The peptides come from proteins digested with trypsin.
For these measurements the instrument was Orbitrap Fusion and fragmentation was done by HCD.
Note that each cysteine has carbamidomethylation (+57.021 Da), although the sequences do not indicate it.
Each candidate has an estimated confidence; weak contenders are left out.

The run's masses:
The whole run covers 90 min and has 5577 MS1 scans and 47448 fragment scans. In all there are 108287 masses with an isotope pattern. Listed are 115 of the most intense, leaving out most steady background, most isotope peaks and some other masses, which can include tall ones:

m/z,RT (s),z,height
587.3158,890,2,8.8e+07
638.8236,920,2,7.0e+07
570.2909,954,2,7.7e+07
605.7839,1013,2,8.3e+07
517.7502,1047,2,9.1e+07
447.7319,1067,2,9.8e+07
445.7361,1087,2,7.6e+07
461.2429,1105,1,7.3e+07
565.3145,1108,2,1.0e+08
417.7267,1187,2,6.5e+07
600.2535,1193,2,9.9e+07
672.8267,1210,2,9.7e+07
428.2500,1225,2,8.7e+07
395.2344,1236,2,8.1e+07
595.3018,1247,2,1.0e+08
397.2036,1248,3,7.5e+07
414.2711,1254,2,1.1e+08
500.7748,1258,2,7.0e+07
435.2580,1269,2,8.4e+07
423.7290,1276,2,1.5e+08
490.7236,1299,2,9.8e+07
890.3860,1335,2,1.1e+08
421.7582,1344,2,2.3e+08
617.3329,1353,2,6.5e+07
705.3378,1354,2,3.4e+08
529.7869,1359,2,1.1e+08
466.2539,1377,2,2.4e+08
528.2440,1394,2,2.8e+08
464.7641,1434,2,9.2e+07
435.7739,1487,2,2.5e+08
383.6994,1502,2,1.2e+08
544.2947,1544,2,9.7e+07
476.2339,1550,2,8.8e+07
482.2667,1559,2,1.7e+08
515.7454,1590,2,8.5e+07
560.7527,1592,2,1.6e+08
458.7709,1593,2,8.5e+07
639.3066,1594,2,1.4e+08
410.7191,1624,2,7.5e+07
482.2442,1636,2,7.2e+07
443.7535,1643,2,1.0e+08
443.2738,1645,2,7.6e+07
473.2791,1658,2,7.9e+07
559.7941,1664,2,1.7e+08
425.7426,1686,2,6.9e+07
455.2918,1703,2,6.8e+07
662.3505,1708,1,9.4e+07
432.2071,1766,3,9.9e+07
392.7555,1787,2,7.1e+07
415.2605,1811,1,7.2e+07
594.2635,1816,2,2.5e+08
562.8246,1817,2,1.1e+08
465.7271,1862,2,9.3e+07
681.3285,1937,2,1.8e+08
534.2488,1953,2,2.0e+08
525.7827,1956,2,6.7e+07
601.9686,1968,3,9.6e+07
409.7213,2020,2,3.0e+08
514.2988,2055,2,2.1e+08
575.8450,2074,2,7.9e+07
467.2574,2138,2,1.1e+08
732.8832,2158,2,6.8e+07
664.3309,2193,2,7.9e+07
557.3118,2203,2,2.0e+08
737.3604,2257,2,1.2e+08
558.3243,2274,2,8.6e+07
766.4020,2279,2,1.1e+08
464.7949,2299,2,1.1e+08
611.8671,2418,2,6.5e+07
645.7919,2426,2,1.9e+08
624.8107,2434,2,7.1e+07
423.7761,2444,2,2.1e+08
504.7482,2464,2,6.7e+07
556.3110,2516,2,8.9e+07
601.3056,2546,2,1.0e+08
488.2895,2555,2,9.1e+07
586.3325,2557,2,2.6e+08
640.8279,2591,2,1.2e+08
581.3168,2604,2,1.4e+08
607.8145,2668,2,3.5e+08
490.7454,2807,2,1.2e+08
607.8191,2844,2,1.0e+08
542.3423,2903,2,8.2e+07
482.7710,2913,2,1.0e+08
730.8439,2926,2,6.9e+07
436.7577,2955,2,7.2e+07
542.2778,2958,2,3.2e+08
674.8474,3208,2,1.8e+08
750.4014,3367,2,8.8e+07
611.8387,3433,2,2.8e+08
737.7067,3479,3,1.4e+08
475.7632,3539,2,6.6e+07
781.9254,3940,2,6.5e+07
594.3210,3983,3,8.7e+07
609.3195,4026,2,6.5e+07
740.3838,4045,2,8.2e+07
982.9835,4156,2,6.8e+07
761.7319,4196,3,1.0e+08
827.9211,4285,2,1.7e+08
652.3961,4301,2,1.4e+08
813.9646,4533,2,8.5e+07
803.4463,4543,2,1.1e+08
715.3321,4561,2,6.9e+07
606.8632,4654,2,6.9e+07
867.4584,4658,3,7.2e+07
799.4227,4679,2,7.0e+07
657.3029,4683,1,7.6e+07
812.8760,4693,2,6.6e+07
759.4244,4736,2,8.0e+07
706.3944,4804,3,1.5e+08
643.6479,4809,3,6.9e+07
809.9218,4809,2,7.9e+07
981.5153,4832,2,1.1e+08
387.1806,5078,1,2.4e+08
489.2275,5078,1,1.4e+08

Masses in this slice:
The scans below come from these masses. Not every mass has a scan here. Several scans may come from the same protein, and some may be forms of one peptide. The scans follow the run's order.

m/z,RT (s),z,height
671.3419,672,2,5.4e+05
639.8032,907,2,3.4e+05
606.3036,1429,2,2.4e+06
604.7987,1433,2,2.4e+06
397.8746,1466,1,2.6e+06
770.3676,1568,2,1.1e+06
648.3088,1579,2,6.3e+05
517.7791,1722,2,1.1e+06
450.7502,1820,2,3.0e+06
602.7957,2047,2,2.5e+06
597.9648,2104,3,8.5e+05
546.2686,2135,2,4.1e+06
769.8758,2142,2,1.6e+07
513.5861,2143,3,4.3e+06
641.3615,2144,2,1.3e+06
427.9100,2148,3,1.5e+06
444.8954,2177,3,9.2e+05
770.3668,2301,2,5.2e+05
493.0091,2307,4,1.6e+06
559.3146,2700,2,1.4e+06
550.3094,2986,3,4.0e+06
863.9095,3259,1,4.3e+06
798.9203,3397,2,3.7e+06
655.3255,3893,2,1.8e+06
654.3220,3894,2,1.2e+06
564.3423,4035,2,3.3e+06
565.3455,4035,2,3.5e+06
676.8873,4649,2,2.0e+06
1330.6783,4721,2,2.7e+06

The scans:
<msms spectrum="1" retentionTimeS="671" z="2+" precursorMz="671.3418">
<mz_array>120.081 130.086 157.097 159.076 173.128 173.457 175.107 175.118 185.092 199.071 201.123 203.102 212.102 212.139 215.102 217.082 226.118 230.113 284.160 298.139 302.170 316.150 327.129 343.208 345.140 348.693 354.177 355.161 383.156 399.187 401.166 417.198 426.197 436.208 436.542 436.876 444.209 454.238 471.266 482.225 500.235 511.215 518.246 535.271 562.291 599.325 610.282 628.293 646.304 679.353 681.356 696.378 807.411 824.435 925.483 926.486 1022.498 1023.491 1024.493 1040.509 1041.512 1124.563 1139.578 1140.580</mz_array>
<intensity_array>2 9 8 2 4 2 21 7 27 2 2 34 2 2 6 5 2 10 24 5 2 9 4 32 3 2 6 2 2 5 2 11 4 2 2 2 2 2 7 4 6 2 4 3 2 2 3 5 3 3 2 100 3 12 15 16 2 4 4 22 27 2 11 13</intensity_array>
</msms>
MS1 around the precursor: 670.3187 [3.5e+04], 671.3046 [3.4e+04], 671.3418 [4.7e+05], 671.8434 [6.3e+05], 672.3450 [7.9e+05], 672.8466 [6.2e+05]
Candidate peptides: {"TTVDTQPQQPAR": "99%"}
Assigned peaks: TV-CO internal at 173.128, a2+ at 175.107, y1+ at 175.118, b2-H2O+ at 185.092, DT-H2O internal at 199.071, TV internal at 201.123, b2+ at 203.102, TQ-H2O internal at 212.102, VD internal at 215.102, DT internal at 217.082, QP internal at 226.118, TQ internal at 230.113, b3-H2O+ at 284.160, TVD-H2O internal at 298.139, b3+ at 302.170, TVD internal at 316.150, DTQ-H2O internal at 327.129, y3+ at 343.208, DTQ internal at 345.140, y6++ at 348.693, QPQ internal at 354.177, b4-H2O+ at 399.187, b4+ at 417.198, VDTQ internal at 444.209, y4-NH3+ at 454.238, y4+ at 471.266, b5-H2O+ at 500.235, b5+ at 518.246, y5+ at 599.325, b6-H2O+ at 628.293, b6+ at 646.304, y6-NH3+ at 679.353, y6+ at 696.378, y7-NH3+ at 807.411, y7+ at 824.435, y8+ at 925.483, y8+ M+1 at 926.486, y9-H2O+ at 1022.498, y9-NH3+ at 1023.491, y9-NH3+ M+1 at 1024.493, y9+ at 1040.509, y9+ M+1 at 1041.512, y10+ at 1139.578, y10+ M+1 at 1140.580

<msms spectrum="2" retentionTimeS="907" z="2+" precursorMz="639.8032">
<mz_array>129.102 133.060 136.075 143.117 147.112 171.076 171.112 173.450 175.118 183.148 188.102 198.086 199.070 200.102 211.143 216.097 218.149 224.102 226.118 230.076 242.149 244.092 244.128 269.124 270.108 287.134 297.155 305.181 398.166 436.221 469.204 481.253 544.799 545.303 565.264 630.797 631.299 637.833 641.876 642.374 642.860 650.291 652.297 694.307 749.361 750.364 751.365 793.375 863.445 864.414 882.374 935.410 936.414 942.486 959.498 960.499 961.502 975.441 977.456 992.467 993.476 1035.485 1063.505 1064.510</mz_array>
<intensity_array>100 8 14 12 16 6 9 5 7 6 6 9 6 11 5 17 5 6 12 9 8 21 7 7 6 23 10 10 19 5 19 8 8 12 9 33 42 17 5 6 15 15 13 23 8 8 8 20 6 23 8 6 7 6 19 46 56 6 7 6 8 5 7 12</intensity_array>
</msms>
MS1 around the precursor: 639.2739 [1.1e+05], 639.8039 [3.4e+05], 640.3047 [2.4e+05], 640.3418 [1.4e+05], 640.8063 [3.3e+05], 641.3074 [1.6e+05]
Candidate peptides: {"QSAQAVEEMSAK": "99%"}
Assigned peaks: y1-H2O+ at 129.102, y1+ at 147.112, a2+ at 188.102, b2-H2O+ at 198.086, b2-NH3+ at 199.070, b2+ at 216.097, y2+ at 218.149, b3-H2O+ at 269.124, b3-NH3+ at 270.108, b3+ at 287.134, y3+ at 305.181, b4-NH3+ at 398.166, y4+ at 436.221, b5-NH3+ at 469.204, y5+ at 565.264, precursor-H2O++ at 630.797, precursor-H2O++ M+1 at 631.299, y6+ at 694.307, y7+ at 793.375, y8+ at 864.414, y9-NH3+ at 975.441, y9+ at 992.467, y10+ at 1063.505

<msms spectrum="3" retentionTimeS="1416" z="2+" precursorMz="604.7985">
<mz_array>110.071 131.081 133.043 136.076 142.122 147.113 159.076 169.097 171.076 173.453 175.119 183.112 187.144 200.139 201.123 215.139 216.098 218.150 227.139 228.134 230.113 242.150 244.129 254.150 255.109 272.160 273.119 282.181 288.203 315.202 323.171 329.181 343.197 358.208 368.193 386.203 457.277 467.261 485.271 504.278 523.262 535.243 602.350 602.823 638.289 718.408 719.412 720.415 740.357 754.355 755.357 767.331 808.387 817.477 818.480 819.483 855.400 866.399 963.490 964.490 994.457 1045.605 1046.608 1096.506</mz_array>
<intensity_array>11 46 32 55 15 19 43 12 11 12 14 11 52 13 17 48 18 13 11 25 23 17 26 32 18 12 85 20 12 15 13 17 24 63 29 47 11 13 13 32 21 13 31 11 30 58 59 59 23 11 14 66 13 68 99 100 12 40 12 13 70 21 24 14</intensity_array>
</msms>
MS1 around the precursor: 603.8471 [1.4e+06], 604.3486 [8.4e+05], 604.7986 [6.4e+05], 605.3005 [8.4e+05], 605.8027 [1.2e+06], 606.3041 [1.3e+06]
Candidate peptides: {"LTGAVEDSGGFR": "99%"}
Assigned peaks: y1+ at 175.119, a2+ at 187.144, b2+ at 215.139, GAV internal at 228.134, TGA internal at 230.113, b3-H2O+ at 254.150, b3+ at 272.160, a4+ at 315.202, TGAV internal at 329.181, b4+ at 343.197, y5+ at 523.262, y6+ at 638.289, b8-H2O+ at 755.357, y7+ at 767.331, y8+ at 866.399, y10+ at 994.457

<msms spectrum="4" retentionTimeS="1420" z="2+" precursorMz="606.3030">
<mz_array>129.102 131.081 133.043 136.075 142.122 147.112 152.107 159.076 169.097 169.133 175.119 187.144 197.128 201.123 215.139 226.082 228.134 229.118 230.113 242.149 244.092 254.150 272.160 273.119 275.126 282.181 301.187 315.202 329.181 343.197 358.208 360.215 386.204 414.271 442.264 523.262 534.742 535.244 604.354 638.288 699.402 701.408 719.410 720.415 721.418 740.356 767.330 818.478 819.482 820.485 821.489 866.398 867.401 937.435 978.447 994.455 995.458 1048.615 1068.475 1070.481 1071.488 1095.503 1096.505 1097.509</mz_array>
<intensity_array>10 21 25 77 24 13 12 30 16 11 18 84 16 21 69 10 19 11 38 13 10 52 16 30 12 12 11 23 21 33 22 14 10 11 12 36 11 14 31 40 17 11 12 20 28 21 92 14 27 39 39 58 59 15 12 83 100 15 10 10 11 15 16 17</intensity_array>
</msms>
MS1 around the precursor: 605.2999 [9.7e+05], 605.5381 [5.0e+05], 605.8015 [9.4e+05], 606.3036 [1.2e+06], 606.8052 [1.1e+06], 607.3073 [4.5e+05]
Candidate peptides: {"LTGAVEDSGGFR as its M+3 isotope": "99%"}
Assigned peaks: y1+ at 175.119, a2+ at 187.144, b2-H2O+ at 197.128, b2+ at 215.139, GAV internal at 228.134, TGA internal at 230.113, b3-H2O+ at 254.150, b3+ at 272.160, a4+ at 315.202, TGAV internal at 329.181, b4+ at 343.197, a5+ at 414.271, b5+ at 442.264, y5+ at 523.262, y6+ at 638.288, y7+ at 767.330, y8+ at 866.398, y8+ M+1 at 867.401, y9+ at 937.435, y10+ at 994.455, y10+ M+1 at 995.458, y11+ at 1095.503, y11+ M+1 at 1096.505, y11+ M+2 at 1097.509

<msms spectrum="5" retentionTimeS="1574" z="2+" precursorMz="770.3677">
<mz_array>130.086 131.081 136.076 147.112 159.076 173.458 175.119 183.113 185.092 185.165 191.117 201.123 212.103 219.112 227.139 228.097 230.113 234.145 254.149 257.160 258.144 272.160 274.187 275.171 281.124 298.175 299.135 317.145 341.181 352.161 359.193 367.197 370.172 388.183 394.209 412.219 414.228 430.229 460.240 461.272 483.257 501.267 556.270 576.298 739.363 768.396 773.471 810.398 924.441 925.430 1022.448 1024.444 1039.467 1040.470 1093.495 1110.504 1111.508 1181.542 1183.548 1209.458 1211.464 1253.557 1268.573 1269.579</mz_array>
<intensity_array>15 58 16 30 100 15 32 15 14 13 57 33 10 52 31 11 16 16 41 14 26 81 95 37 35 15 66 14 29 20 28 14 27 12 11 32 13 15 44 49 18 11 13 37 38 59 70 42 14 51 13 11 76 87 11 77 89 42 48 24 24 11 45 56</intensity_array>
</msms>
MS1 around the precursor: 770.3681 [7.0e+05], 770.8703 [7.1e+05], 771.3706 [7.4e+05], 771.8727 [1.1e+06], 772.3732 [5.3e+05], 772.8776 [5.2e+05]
Candidate peptides: {"SALSAANN[+0.9840]AYDSVQK": "70%", "SALSAAN[+0.9840]NAYDSVQK": "30%"}
The fragments leave the site open.
Assigned peaks (best match): y1-NH3+ at 130.086, a2+ at 131.081, imm. Y at 136.076, y1+ at 147.112, b2+ at 159.076, LS-H2O internal at 183.113, LS internal at 201.123, SAA-H2O internal at 212.103, SAA internal at 230.113, b3-H2O+ at 254.149, y2-H2O+ at 257.160, y2-NH3+ at 258.144, b3+ at 272.160, y2+ at 275.171, b4-H2O+ at 341.181, b4+ at 359.193, b5-H2O+ at 412.219, b5+ at 430.229, y4+ at 461.272, b6-H2O+ at 483.257, b6+ at 501.267, y5+ at 576.298, y6+ at 739.363, y7+ at 810.398, y8+ at 925.430, y9-NH3+ at 1022.448, y9+ at 1039.467, y9+ M+1 at 1040.470, y10+ at 1110.504, y10+ M+1 at 1111.508, y11+ at 1181.542, y12+ at 1268.573, y12+ M+1 at 1269.579

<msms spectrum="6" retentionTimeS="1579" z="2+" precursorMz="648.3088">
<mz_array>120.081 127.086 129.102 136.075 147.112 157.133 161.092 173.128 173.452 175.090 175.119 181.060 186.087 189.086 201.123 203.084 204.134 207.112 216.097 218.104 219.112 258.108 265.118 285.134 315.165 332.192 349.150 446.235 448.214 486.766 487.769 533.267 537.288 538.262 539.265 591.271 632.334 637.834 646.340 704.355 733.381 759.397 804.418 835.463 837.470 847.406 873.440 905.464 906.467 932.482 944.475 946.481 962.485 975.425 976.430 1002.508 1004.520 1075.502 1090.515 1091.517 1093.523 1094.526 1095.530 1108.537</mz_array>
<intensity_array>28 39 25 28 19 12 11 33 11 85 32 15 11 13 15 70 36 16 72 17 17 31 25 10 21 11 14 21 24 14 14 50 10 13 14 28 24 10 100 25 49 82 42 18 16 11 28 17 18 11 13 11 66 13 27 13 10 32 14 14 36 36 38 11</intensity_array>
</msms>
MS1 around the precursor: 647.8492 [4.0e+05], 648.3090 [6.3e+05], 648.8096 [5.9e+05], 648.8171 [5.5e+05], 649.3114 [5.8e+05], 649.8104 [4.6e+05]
Candidate peptides: {"AMMGTATVSGVDR": "99%"}
Assigned peaks: a2+ at 175.090, y1+ at 175.119, b2+ at 203.084, y4+ at 446.235, y5+ at 533.267, y11-H2O++ at 538.262, y6+ at 632.334, y7+ at 733.381, y8+ at 804.418, y9+ at 905.464, y9+ M+1 at 906.467, y10-H2O+ at 944.475, y10+ at 962.485, y11+ at 1093.523, y11+ M+1 at 1094.526, y11+ M+2 at 1095.530

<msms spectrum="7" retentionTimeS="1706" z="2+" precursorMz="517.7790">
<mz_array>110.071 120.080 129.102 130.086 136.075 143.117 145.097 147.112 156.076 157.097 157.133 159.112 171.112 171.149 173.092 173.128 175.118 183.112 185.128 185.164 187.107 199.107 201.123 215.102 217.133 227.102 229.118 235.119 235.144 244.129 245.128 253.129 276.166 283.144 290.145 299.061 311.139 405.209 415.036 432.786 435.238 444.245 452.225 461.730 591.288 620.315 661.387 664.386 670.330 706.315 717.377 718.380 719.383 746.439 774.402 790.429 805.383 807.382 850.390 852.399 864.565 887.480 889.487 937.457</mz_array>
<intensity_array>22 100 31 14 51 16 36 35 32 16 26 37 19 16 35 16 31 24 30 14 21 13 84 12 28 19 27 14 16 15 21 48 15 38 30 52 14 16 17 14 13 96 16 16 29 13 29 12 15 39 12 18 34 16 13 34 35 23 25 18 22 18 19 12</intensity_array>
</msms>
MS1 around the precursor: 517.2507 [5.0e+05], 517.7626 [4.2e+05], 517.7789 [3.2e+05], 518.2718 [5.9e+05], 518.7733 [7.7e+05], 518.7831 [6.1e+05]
Candidate peptides: {"FPETSGIGVK": "65%"}
Assigned peaks: imm. F at 120.080, y1-H2O+ at 129.102, y1-NH3+ at 130.086, y1+ at 147.112, a2+ at 217.133, b2+ at 245.128, y9-H2O++ at 435.238, y9++ at 444.245, y7+ at 661.387, y8+ at 790.429, y9+ at 887.480

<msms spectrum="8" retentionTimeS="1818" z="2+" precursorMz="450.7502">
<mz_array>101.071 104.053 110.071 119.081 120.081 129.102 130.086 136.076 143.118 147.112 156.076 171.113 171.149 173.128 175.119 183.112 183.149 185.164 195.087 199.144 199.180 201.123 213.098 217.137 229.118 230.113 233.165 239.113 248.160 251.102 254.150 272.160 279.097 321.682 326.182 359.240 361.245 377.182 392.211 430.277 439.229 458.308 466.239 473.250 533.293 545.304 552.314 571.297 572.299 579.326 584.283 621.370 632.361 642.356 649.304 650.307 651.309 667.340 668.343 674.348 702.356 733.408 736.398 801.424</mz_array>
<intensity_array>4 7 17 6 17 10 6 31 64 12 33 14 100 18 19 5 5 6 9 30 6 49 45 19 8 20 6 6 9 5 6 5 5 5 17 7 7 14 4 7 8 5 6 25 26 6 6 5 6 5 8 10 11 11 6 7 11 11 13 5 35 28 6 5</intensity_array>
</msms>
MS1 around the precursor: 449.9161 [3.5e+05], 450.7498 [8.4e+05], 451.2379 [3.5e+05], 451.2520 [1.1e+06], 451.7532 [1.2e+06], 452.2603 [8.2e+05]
Candidate peptides: {"VVTQFLGH": "99%"}
Assigned peaks: imm. Q at 101.071, imm. H at 110.071, imm. F at 120.081, y1+ at 156.076, a2+ at 171.149, y2-H2O+ at 195.087, b2+ at 199.144, y2+ at 213.098, y3+ at 326.182, TQF internal at 377.182, y7-H2O++ at 392.211, y4+ at 473.250, y5-NH3+ at 584.283, y6+ at 702.356, y7+ at 801.424

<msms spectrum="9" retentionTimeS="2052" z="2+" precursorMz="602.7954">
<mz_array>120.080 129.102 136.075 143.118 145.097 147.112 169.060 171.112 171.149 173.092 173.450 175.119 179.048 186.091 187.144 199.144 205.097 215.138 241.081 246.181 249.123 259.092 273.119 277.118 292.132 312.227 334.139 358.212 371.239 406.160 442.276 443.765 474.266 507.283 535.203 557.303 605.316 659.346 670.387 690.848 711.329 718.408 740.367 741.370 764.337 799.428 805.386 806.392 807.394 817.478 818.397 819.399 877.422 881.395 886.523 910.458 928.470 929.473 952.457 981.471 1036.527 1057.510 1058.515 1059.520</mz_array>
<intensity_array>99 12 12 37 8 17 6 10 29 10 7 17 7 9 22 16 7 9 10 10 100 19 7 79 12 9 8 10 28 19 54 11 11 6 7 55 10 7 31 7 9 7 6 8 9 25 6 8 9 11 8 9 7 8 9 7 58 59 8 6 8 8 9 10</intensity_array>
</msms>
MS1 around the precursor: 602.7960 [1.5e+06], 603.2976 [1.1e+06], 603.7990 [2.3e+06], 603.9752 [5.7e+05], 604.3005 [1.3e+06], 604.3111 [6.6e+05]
Candidate peptides: {"FEEELDAPVR": "99%"}
Assigned peaks: imm. F at 120.080, y1+ at 175.119, EE-H2O internal at 241.081, a2+ at 249.123, EE internal at 259.092, b2+ at 277.118, y3+ at 371.239, b3+ at 406.160, y4+ at 442.276, b4+ at 535.203, y5+ at 557.303, y6+ at 670.387, y7+ at 799.428, y8-H2O+ at 910.458, y8+ at 928.470, y8+ M+1 at 929.473, y9+ at 1057.510, y9+ M+1 at 1058.515, y9+ M+2 at 1059.520

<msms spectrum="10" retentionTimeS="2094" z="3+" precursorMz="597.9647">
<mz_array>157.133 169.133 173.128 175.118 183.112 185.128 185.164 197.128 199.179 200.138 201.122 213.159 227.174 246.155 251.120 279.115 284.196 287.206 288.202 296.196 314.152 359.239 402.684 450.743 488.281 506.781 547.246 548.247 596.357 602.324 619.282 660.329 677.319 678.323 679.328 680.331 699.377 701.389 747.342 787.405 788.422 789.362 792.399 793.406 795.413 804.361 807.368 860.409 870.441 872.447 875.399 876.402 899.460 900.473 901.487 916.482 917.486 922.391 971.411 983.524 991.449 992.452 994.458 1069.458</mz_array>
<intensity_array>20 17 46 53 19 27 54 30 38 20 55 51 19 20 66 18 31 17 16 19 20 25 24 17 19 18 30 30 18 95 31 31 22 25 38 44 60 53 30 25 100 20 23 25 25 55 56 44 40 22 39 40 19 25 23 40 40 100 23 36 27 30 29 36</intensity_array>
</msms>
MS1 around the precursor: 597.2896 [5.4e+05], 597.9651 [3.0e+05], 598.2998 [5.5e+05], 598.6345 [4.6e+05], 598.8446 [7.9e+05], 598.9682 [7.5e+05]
Candidate peptides: {"DRFEAQGAQSVNEALR as its M+1 isotope": "99%"}
Assigned peaks: y1+ at 175.118, y2+ at 288.202, y3+ at 359.239, b7++ at 402.684, y4+ at 488.281, b4+ at 548.247, y5+ at 602.324, b5+ at 619.282, y13-NH3++ at 678.323, y6+ at 701.389, b6+ at 747.342, y7+ at 788.422, b7+ at 804.361, b8+ at 875.399, b8+ M+1 at 876.402, y8-NH3+ at 899.460, y8+ at 916.482, y8+ M+1 at 917.486

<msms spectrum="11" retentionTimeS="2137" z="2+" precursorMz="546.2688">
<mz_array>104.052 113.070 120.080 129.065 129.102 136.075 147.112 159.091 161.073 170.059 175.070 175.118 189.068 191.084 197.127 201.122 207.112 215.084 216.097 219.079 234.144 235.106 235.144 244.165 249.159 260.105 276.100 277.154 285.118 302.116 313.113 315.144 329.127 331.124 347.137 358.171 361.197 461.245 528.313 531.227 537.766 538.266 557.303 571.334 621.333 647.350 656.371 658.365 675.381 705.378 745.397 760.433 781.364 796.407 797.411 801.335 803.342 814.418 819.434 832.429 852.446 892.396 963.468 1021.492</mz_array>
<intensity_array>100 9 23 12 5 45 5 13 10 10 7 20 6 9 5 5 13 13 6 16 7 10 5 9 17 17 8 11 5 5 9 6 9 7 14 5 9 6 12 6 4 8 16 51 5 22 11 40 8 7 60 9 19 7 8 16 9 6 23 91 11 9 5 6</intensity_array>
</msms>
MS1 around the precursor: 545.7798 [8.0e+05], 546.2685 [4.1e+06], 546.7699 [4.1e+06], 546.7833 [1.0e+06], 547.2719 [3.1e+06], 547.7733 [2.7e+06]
Candidate peptides: {"AGMSSSPLWR": "99%"}
Assigned peaks: imm. M at 104.052, b2+ at 129.065, imm. W at 159.091, GM-CO internal at 161.073, SS internal at 175.070, y1+ at 175.118, GM internal at 189.068, MS-CO internal at 191.084, MS internal at 219.079, b3+ at 260.105, GMS internal at 276.100, b4-H2O+ at 329.127, b4+ at 347.137, y2+ at 361.197, y4+ at 571.334, y5+ at 658.365, y6+ at 745.397, y7-H2O+ at 814.418, y7+ at 832.429, y8+ at 963.468

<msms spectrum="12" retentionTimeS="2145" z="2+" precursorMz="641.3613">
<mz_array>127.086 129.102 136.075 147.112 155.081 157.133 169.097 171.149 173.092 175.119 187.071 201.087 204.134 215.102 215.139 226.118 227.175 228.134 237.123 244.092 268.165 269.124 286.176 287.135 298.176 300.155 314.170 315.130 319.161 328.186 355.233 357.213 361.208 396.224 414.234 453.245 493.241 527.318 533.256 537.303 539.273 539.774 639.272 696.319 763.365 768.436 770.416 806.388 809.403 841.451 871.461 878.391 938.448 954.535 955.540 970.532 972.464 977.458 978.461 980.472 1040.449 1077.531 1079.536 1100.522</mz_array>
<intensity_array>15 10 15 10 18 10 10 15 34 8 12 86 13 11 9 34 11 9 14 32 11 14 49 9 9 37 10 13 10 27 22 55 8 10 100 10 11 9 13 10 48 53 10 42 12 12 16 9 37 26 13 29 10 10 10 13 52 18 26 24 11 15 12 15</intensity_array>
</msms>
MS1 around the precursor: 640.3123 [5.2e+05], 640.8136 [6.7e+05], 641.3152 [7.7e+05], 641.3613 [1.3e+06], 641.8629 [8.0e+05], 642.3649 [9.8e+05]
Candidate peptides: {"VDLLAASLTHNK": "90%"}
Assigned peaks: y1-H2O+ at 129.102, y1+ at 147.112, b2+ at 215.102, b3+ at 328.186, y7+ at 770.416, y8+ at 841.451, y9+ at 954.535, y9+ M+1 at 955.540

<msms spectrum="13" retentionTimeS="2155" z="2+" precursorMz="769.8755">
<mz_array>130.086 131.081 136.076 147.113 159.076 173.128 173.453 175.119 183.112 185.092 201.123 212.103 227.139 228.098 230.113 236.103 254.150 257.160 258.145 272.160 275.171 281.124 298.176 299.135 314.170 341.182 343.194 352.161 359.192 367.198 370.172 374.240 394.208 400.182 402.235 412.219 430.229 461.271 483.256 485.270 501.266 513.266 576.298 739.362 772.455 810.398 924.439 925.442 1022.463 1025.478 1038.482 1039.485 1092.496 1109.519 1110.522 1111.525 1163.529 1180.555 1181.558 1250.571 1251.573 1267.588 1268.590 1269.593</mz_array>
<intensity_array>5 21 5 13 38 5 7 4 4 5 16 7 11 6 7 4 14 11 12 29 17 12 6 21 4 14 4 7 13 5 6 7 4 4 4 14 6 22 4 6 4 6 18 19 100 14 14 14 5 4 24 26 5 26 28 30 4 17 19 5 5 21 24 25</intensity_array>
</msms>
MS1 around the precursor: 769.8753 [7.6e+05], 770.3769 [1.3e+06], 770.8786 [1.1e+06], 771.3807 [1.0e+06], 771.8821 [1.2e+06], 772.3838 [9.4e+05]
Candidate peptides: {"SALSAANNAYDSVQK": "99%"}
Assigned peaks: y1-NH3+ at 130.086, a2+ at 131.081, imm. Y at 136.076, y1+ at 147.113, b2+ at 159.076, LS-CO internal at 173.128, LS-H2O internal at 183.112, LS internal at 201.123, SAA-H2O internal at 212.103, SAA internal at 230.113, b3-H2O+ at 254.150, y2-H2O+ at 257.160, y2-NH3+ at 258.145, b3+ at 272.160, y2+ at 275.171, b4-H2O+ at 341.182, ALSA internal at 343.194, b4+ at 359.192, y3+ at 374.240, a5+ at 402.235, b5-H2O+ at 412.219, b5+ at 430.229, y4+ at 461.271, b6-H2O+ at 483.256, b6+ at 501.266, y5+ at 576.298, y6+ at 739.362, y7+ at 810.398, y8+ at 924.439, y8+ M+1 at 925.442, y9+ at 1038.482, y9+ M+1 at 1039.485, y10-NH3+ at 1092.496, y10+ at 1109.519, y10+ M+1 at 1110.522, y10+ M+2 at 1111.525, y11-NH3+ at 1163.529, y11+ at 1180.555, y11+ M+1 at 1181.558, y12-NH3+ at 1250.571, y12-NH3+ M+1 at 1251.573, y12+ at 1267.588, y12+ M+1 at 1268.590, y12+ M+2 at 1269.593

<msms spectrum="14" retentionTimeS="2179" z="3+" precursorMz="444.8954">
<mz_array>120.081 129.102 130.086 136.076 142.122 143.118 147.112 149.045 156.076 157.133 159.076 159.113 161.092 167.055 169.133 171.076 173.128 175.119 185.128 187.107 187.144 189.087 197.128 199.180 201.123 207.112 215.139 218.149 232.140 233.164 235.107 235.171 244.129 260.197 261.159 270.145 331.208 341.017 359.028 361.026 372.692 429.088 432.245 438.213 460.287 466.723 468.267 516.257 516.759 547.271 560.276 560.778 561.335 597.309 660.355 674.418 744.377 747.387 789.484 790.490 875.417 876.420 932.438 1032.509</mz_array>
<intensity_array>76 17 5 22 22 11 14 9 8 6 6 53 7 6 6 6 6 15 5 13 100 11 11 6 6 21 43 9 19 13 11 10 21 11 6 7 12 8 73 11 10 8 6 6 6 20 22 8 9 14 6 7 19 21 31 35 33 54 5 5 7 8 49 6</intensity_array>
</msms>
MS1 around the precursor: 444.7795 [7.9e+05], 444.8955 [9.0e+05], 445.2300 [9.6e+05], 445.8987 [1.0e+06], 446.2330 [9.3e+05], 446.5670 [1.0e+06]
Candidate peptides: {"ITSVGMFEHVGR": "99%"}
Assigned peaks: imm. F at 120.081, SV-CO internal at 159.113, TS-CO internal at 161.092, TS-H2O internal at 171.076, y1+ at 175.119, SV internal at 187.107, a2+ at 187.144, TS internal at 189.087, b2-H2O+ at 197.128, b2+ at 215.139, y2+ at 232.140, SVG internal at 244.129, y3+ at 331.208, y6++ at 372.692, y7++ at 438.213, y8++ at 466.723, y4+ at 468.267, y9++ at 516.257, y9++ M+1 at 516.759, y5+ at 597.309, y6+ at 744.377, y7+ at 875.417, y8+ at 932.438

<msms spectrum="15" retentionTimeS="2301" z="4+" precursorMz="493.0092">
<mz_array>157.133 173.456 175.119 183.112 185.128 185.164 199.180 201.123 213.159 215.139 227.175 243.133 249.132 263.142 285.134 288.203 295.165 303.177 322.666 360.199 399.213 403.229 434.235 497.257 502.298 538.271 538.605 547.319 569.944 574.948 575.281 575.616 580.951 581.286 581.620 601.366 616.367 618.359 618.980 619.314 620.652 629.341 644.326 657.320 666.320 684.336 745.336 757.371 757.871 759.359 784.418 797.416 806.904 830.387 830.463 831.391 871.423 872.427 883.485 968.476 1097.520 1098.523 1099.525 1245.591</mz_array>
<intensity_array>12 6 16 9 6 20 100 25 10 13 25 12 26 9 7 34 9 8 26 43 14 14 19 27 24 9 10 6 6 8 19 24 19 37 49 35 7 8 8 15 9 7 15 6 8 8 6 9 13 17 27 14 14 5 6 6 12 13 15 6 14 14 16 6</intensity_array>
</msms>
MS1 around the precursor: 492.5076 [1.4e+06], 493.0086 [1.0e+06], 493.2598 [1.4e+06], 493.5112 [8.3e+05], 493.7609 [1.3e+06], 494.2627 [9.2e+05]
Candidate peptides: {"IIEVSRPDLNADFHGQR as its M+2 isotope": "98%"}
Assigned peaks: y1+ at 175.119, a2+ at 199.180, b2+ at 227.175, y4++ at 249.132, y2+ at 303.177, y5++ at 322.666, y3+ at 360.199, y4+ at 497.257, y15+++ at 580.951, y15+++ M+1 at 581.286, y15+++ M+2 at 581.620, y5+ at 644.326, y6+ at 759.359, y7+ at 830.387, y7+ M+1 at 831.391

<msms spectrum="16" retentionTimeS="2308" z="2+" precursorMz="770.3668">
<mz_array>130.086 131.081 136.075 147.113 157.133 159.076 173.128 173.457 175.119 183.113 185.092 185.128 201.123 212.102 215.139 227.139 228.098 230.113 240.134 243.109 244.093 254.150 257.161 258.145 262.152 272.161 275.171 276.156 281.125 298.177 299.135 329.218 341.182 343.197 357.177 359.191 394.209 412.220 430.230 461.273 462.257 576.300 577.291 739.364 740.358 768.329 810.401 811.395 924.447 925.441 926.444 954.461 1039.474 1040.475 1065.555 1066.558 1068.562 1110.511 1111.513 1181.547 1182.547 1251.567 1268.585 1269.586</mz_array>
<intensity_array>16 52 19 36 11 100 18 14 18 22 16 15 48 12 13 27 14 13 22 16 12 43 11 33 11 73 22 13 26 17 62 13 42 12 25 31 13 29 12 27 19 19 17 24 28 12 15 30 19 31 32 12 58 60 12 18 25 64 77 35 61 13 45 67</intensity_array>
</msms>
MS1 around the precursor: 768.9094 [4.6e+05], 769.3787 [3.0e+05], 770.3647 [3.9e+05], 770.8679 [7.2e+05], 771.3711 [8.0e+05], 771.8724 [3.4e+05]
Against scan 13, the neutral mass is about 0.98 Da heavier. The peaks in common include scan 13's b5+, y1+, y2+, y4+, y5+, y6+, y7+ and y8+. Shifted by that mass: that scan's y9+ to 1039.474, y10+ to 1110.511, y11+ to 1181.547, y12+ to 1268.585.
Candidate peptides: {"SALSAAN[+0.9840]NAYDSVQK": "75%", "SALSAANN[+0.9840]AYDSVQK": "25%"}
The fragments leave the site open.
Assigned peaks (best match): y1-NH3+ at 130.086, a2+ at 131.081, imm. Y at 136.075, y1+ at 147.113, AL-CO internal at 157.133, b2+ at 159.076, LS-CO internal at 173.128, LS-H2O internal at 183.113, AL internal at 185.128, LS internal at 201.123, SAA-H2O internal at 212.102, SAA internal at 230.113, b3-H2O+ at 254.150, y2-H2O+ at 257.161, y2-NH3+ at 258.145, b3+ at 272.161, y2+ at 275.171, b4-H2O+ at 341.182, ALSA internal at 343.197, b4+ at 359.191, b5-H2O+ at 412.220, b5+ at 430.230, y4+ at 461.273, y5+ at 576.300, y6+ at 739.364, y7+ at 810.401, y8+ at 924.447, y9+ at 1039.474, y9+ M+1 at 1040.475, y10+ at 1110.511, y10+ M+1 at 1111.513, y11+ at 1181.547, y12-NH3+ at 1251.567, y12+ at 1268.585, y12+ M+1 at 1269.586

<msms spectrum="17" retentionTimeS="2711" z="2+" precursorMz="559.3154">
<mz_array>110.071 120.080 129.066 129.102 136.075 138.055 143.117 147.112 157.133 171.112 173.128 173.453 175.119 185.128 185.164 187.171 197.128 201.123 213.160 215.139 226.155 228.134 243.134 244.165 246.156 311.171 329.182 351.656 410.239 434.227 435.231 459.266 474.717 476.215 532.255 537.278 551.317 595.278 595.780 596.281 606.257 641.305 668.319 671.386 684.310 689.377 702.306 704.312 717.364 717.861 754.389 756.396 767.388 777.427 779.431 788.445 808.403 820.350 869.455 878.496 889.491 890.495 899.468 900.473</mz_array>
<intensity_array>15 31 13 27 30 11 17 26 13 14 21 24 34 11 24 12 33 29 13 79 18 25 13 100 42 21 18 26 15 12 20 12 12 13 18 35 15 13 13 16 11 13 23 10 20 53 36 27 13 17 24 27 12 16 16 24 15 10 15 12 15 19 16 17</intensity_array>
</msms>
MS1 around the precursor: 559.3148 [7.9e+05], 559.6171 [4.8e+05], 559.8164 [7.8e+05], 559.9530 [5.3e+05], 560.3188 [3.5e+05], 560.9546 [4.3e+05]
Candidate peptides: {"GGLTVMVNGIR as its M+1 isotope": "99%"}
Assigned peaks: y1+ at 175.119, b3+ at 228.134, b4-H2O+ at 311.171, b4+ at 329.182, b5-H2O+ at 410.239, y4+ at 459.266, y6+ at 689.377, b8-H2O+ at 754.389, y7+ at 788.445, y8+ at 889.491, y8+ M+1 at 890.495

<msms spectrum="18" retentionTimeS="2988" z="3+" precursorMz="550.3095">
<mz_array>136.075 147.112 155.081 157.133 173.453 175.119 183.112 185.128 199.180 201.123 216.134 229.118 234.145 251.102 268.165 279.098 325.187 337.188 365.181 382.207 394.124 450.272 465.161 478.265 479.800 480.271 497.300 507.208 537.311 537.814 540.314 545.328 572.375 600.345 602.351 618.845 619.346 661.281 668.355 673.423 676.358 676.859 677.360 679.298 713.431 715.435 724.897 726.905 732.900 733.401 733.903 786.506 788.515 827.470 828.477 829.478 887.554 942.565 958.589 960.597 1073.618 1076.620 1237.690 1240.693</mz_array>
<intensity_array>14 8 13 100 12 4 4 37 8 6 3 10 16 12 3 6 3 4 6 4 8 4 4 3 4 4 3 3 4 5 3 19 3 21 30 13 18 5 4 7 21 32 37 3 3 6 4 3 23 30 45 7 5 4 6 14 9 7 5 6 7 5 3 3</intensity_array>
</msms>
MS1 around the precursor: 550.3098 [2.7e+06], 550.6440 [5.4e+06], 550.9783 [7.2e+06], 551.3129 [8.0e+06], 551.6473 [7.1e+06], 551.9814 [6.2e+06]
Candidate peptides: {"ALIDYDATLKPTLSK": "99%"}
Assigned peaks: imm. Y at 136.075, y1+ at 147.112, a2+ at 157.133, LS-H2O internal at 183.112, b2+ at 185.128, LS internal at 201.123, y2-H2O+ at 216.134, ID internal at 229.118, y2+ at 234.145, DY-CO internal at 251.102, DY internal at 279.098, DYD internal at 394.124, DYDA internal at 465.161, y9++ at 479.800, IDYD internal at 507.208, y10++ at 537.311, y10++ M+1 at 537.814, y5+ at 545.328, y11++ at 618.845, y11++ M+1 at 619.346, y6+ at 673.423, y12++ at 676.358, y12++ M+1 at 676.859, y12++ M+2 at 677.360, y13++ at 732.900, y13++ M+1 at 733.401, y13++ M+2 at 733.903, y7+ at 786.506, y8+ at 887.554, y9+ at 958.589, y10+ at 1073.618

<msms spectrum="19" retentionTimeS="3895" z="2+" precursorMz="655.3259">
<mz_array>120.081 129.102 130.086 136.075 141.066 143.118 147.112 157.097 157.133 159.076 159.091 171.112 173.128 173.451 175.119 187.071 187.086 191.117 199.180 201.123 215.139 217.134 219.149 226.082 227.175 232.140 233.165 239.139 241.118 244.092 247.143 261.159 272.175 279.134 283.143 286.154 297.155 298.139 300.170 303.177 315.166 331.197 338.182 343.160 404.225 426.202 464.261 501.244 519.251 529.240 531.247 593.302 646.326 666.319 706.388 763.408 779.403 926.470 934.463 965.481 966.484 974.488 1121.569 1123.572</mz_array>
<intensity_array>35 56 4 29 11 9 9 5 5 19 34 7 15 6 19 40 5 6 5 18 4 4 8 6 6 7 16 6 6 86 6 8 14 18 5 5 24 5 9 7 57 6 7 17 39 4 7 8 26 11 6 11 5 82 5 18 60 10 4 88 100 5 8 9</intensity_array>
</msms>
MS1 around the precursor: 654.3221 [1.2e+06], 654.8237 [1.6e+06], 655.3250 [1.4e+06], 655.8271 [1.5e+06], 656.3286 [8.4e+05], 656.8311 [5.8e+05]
Candidate peptides: {"GEGVWLFDTAGR as its M+2 isotope": "99%"}
Assigned peaks: imm. F at 120.081, GV-CO internal at 129.102, GV internal at 157.097, a2+ at 159.076, imm. W at 159.091, y1+ at 175.119, b2+ at 187.071, b3-H2O+ at 226.082, y2+ at 232.140, LF-CO internal at 233.165, b3+ at 244.092, LF internal at 261.159, WL-CO internal at 272.175, y3-NH3+ at 286.154, WL internal at 300.170, y3+ at 303.177, a4+ at 315.166, b4+ at 343.160, y4+ at 404.225, y5-H2O+ at 501.244, y5+ at 519.251, b5+ at 529.240, y6+ at 666.319, y7+ at 779.403, y8+ at 965.481, y8+ M+1 at 966.484, y10+ at 1121.569

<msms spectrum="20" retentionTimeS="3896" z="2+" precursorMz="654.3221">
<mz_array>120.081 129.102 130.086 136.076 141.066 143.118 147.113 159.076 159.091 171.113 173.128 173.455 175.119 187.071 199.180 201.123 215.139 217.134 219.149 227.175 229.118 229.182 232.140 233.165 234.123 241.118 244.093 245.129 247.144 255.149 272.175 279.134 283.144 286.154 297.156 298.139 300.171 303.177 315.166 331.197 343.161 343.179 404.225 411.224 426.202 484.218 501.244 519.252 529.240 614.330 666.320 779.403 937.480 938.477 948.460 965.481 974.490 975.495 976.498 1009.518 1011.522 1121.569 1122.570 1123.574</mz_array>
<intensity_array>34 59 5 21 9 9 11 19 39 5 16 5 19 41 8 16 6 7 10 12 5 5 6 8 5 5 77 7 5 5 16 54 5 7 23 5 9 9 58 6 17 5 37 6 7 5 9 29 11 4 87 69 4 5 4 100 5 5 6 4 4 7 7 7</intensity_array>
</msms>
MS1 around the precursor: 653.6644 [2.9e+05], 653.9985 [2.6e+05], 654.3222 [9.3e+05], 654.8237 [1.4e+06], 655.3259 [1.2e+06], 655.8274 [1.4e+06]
Candidate peptides: {"GEGVWLFDTAGR": "99%"}
Assigned peaks: imm. F at 120.081, a2+ at 159.076, imm. W at 159.091, y1+ at 175.119, b2+ at 187.071, y2+ at 232.140, b3+ at 244.093, WL-CO internal at 272.175, y3-NH3+ at 286.154, WL internal at 300.171, y3+ at 303.177, a4+ at 315.166, b4+ at 343.161, GVW internal at 343.179, y4+ at 404.225, y5-H2O+ at 501.244, y5+ at 519.252, b5+ at 529.240, y6+ at 666.320, y7+ at 779.403, y8-NH3+ at 948.460, y8+ at 965.481, y10+ at 1121.569, y10+ M+1 at 1122.570, y10+ M+2 at 1123.574

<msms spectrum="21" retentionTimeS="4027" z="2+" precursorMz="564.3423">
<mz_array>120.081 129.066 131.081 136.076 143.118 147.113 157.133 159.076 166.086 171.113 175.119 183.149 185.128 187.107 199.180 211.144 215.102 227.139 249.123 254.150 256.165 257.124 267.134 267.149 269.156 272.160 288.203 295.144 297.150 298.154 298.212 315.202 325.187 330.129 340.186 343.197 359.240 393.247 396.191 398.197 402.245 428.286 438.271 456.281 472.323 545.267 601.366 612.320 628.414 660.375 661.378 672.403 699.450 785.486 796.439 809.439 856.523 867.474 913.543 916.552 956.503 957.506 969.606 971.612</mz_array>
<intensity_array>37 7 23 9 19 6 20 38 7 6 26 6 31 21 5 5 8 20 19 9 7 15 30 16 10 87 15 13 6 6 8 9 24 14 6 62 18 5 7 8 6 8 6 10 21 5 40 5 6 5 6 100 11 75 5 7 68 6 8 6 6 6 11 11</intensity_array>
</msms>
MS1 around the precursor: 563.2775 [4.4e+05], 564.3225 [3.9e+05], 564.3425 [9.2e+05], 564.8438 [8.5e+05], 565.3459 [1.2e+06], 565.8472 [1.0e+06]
Candidate peptides: {"AASLAELIALR": "95%"}
Assigned peaks: y1+ at 175.119, ASL-H2O internal at 254.150, ASL internal at 272.160, y2+ at 288.203, LIA internal at 298.212, a4+ at 315.202, b4-H2O+ at 325.187, b4+ at 343.197, y3+ at 359.240, y7++ at 393.247, y4+ at 472.323, y7+ at 785.486

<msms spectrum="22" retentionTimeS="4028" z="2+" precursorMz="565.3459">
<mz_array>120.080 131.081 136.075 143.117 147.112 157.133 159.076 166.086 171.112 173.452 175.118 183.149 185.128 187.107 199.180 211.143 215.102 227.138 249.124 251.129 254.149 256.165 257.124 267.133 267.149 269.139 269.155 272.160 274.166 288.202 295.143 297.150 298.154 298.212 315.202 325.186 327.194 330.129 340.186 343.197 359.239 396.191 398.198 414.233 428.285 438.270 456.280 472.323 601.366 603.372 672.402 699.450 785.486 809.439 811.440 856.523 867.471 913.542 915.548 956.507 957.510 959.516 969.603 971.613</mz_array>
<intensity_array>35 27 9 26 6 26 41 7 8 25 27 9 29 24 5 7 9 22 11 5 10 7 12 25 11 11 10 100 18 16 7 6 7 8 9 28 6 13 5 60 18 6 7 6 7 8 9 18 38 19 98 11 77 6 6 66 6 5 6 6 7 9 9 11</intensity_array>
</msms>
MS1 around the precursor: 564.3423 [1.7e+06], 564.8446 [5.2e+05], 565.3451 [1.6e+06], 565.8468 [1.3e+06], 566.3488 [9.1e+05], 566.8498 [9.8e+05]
Candidate peptides: {"AASLAELIALR as its M+2 isotope": "95%"}
Assigned peaks: y1+ at 175.118, ASL-H2O internal at 254.149, ASL internal at 272.160, y2+ at 288.202, LIA internal at 298.212, a4+ at 315.202, b4-H2O+ at 325.186, b4+ at 343.197, y3+ at 359.239, b5+ at 414.233, y4+ at 472.323, y7+ at 785.486

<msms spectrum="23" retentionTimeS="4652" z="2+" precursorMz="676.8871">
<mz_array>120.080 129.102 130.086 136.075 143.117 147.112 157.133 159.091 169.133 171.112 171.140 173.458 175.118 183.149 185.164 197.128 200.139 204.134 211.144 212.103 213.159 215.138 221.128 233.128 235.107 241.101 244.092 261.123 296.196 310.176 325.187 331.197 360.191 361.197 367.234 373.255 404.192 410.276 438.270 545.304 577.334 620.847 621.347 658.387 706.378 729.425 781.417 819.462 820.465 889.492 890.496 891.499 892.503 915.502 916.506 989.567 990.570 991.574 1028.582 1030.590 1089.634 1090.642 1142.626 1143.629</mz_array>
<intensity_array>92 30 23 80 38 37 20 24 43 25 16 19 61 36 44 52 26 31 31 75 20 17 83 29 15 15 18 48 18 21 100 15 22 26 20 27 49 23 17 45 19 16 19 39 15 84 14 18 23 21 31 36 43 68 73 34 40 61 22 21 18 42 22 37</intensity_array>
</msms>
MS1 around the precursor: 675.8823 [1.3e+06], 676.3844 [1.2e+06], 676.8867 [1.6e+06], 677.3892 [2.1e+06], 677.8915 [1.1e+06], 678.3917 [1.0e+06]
Candidate peptides: {"LPNLWAIGDVVR": "99%"}
Assigned peaks: imm. W at 159.091, y1+ at 175.118, a2+ at 183.149, b2+ at 211.144, b3+ at 325.187, y3+ at 373.255, a4+ at 410.276, b4+ at 438.270, y5+ at 545.304, y6+ at 658.387, y7+ at 729.425, y8+ at 915.502, y8+ M+1 at 916.506, y9+ at 1028.582, y10+ at 1142.626

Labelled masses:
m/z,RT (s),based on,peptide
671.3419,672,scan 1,TTVDTQPQQPAR
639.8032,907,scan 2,QSAQAVEEMSAK
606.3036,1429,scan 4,LTGAVEDSGGFR as its M+3 isotope
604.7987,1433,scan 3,LTGAVEDSGGFR
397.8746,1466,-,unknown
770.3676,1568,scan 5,SALSAANN[+0.9840]AYDSVQK (site uncertain)
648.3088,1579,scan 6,AMMGTATVSGVDR
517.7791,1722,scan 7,FPETSGIGVK (uncertain)
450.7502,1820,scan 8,VVTQFLGH
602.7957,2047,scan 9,FEEELDAPVR
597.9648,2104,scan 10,DRFEAQGAQSVNEALR as its M+1 isotope
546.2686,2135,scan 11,AGMSSSPLWR
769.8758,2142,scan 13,SALSAANNAYDSVQK
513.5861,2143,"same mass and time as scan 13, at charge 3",SALSAANNAYDSVQK
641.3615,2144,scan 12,VDLLAASLTHNK
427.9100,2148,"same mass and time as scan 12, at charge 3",VDLLAASLTHNK
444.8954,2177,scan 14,ITSVGMFEHVGR
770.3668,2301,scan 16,SALSAAN[+0.9840]NAYDSVQK (site uncertain)
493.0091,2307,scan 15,IIEVSRPDLNADFHGQR as its M+2 isotope
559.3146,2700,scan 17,GGLTVMVNGIR as its M+1 isotope
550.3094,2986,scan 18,ALIDYDATLKPTLSK
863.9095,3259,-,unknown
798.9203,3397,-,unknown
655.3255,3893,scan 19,GEGVWLFDTAGR as its M+2 isotope
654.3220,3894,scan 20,GEGVWLFDTAGR
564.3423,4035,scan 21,AASLAELIALR
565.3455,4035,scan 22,AASLAELIALR as its M+2 isotope
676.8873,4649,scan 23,LPNLWAIGDVVR
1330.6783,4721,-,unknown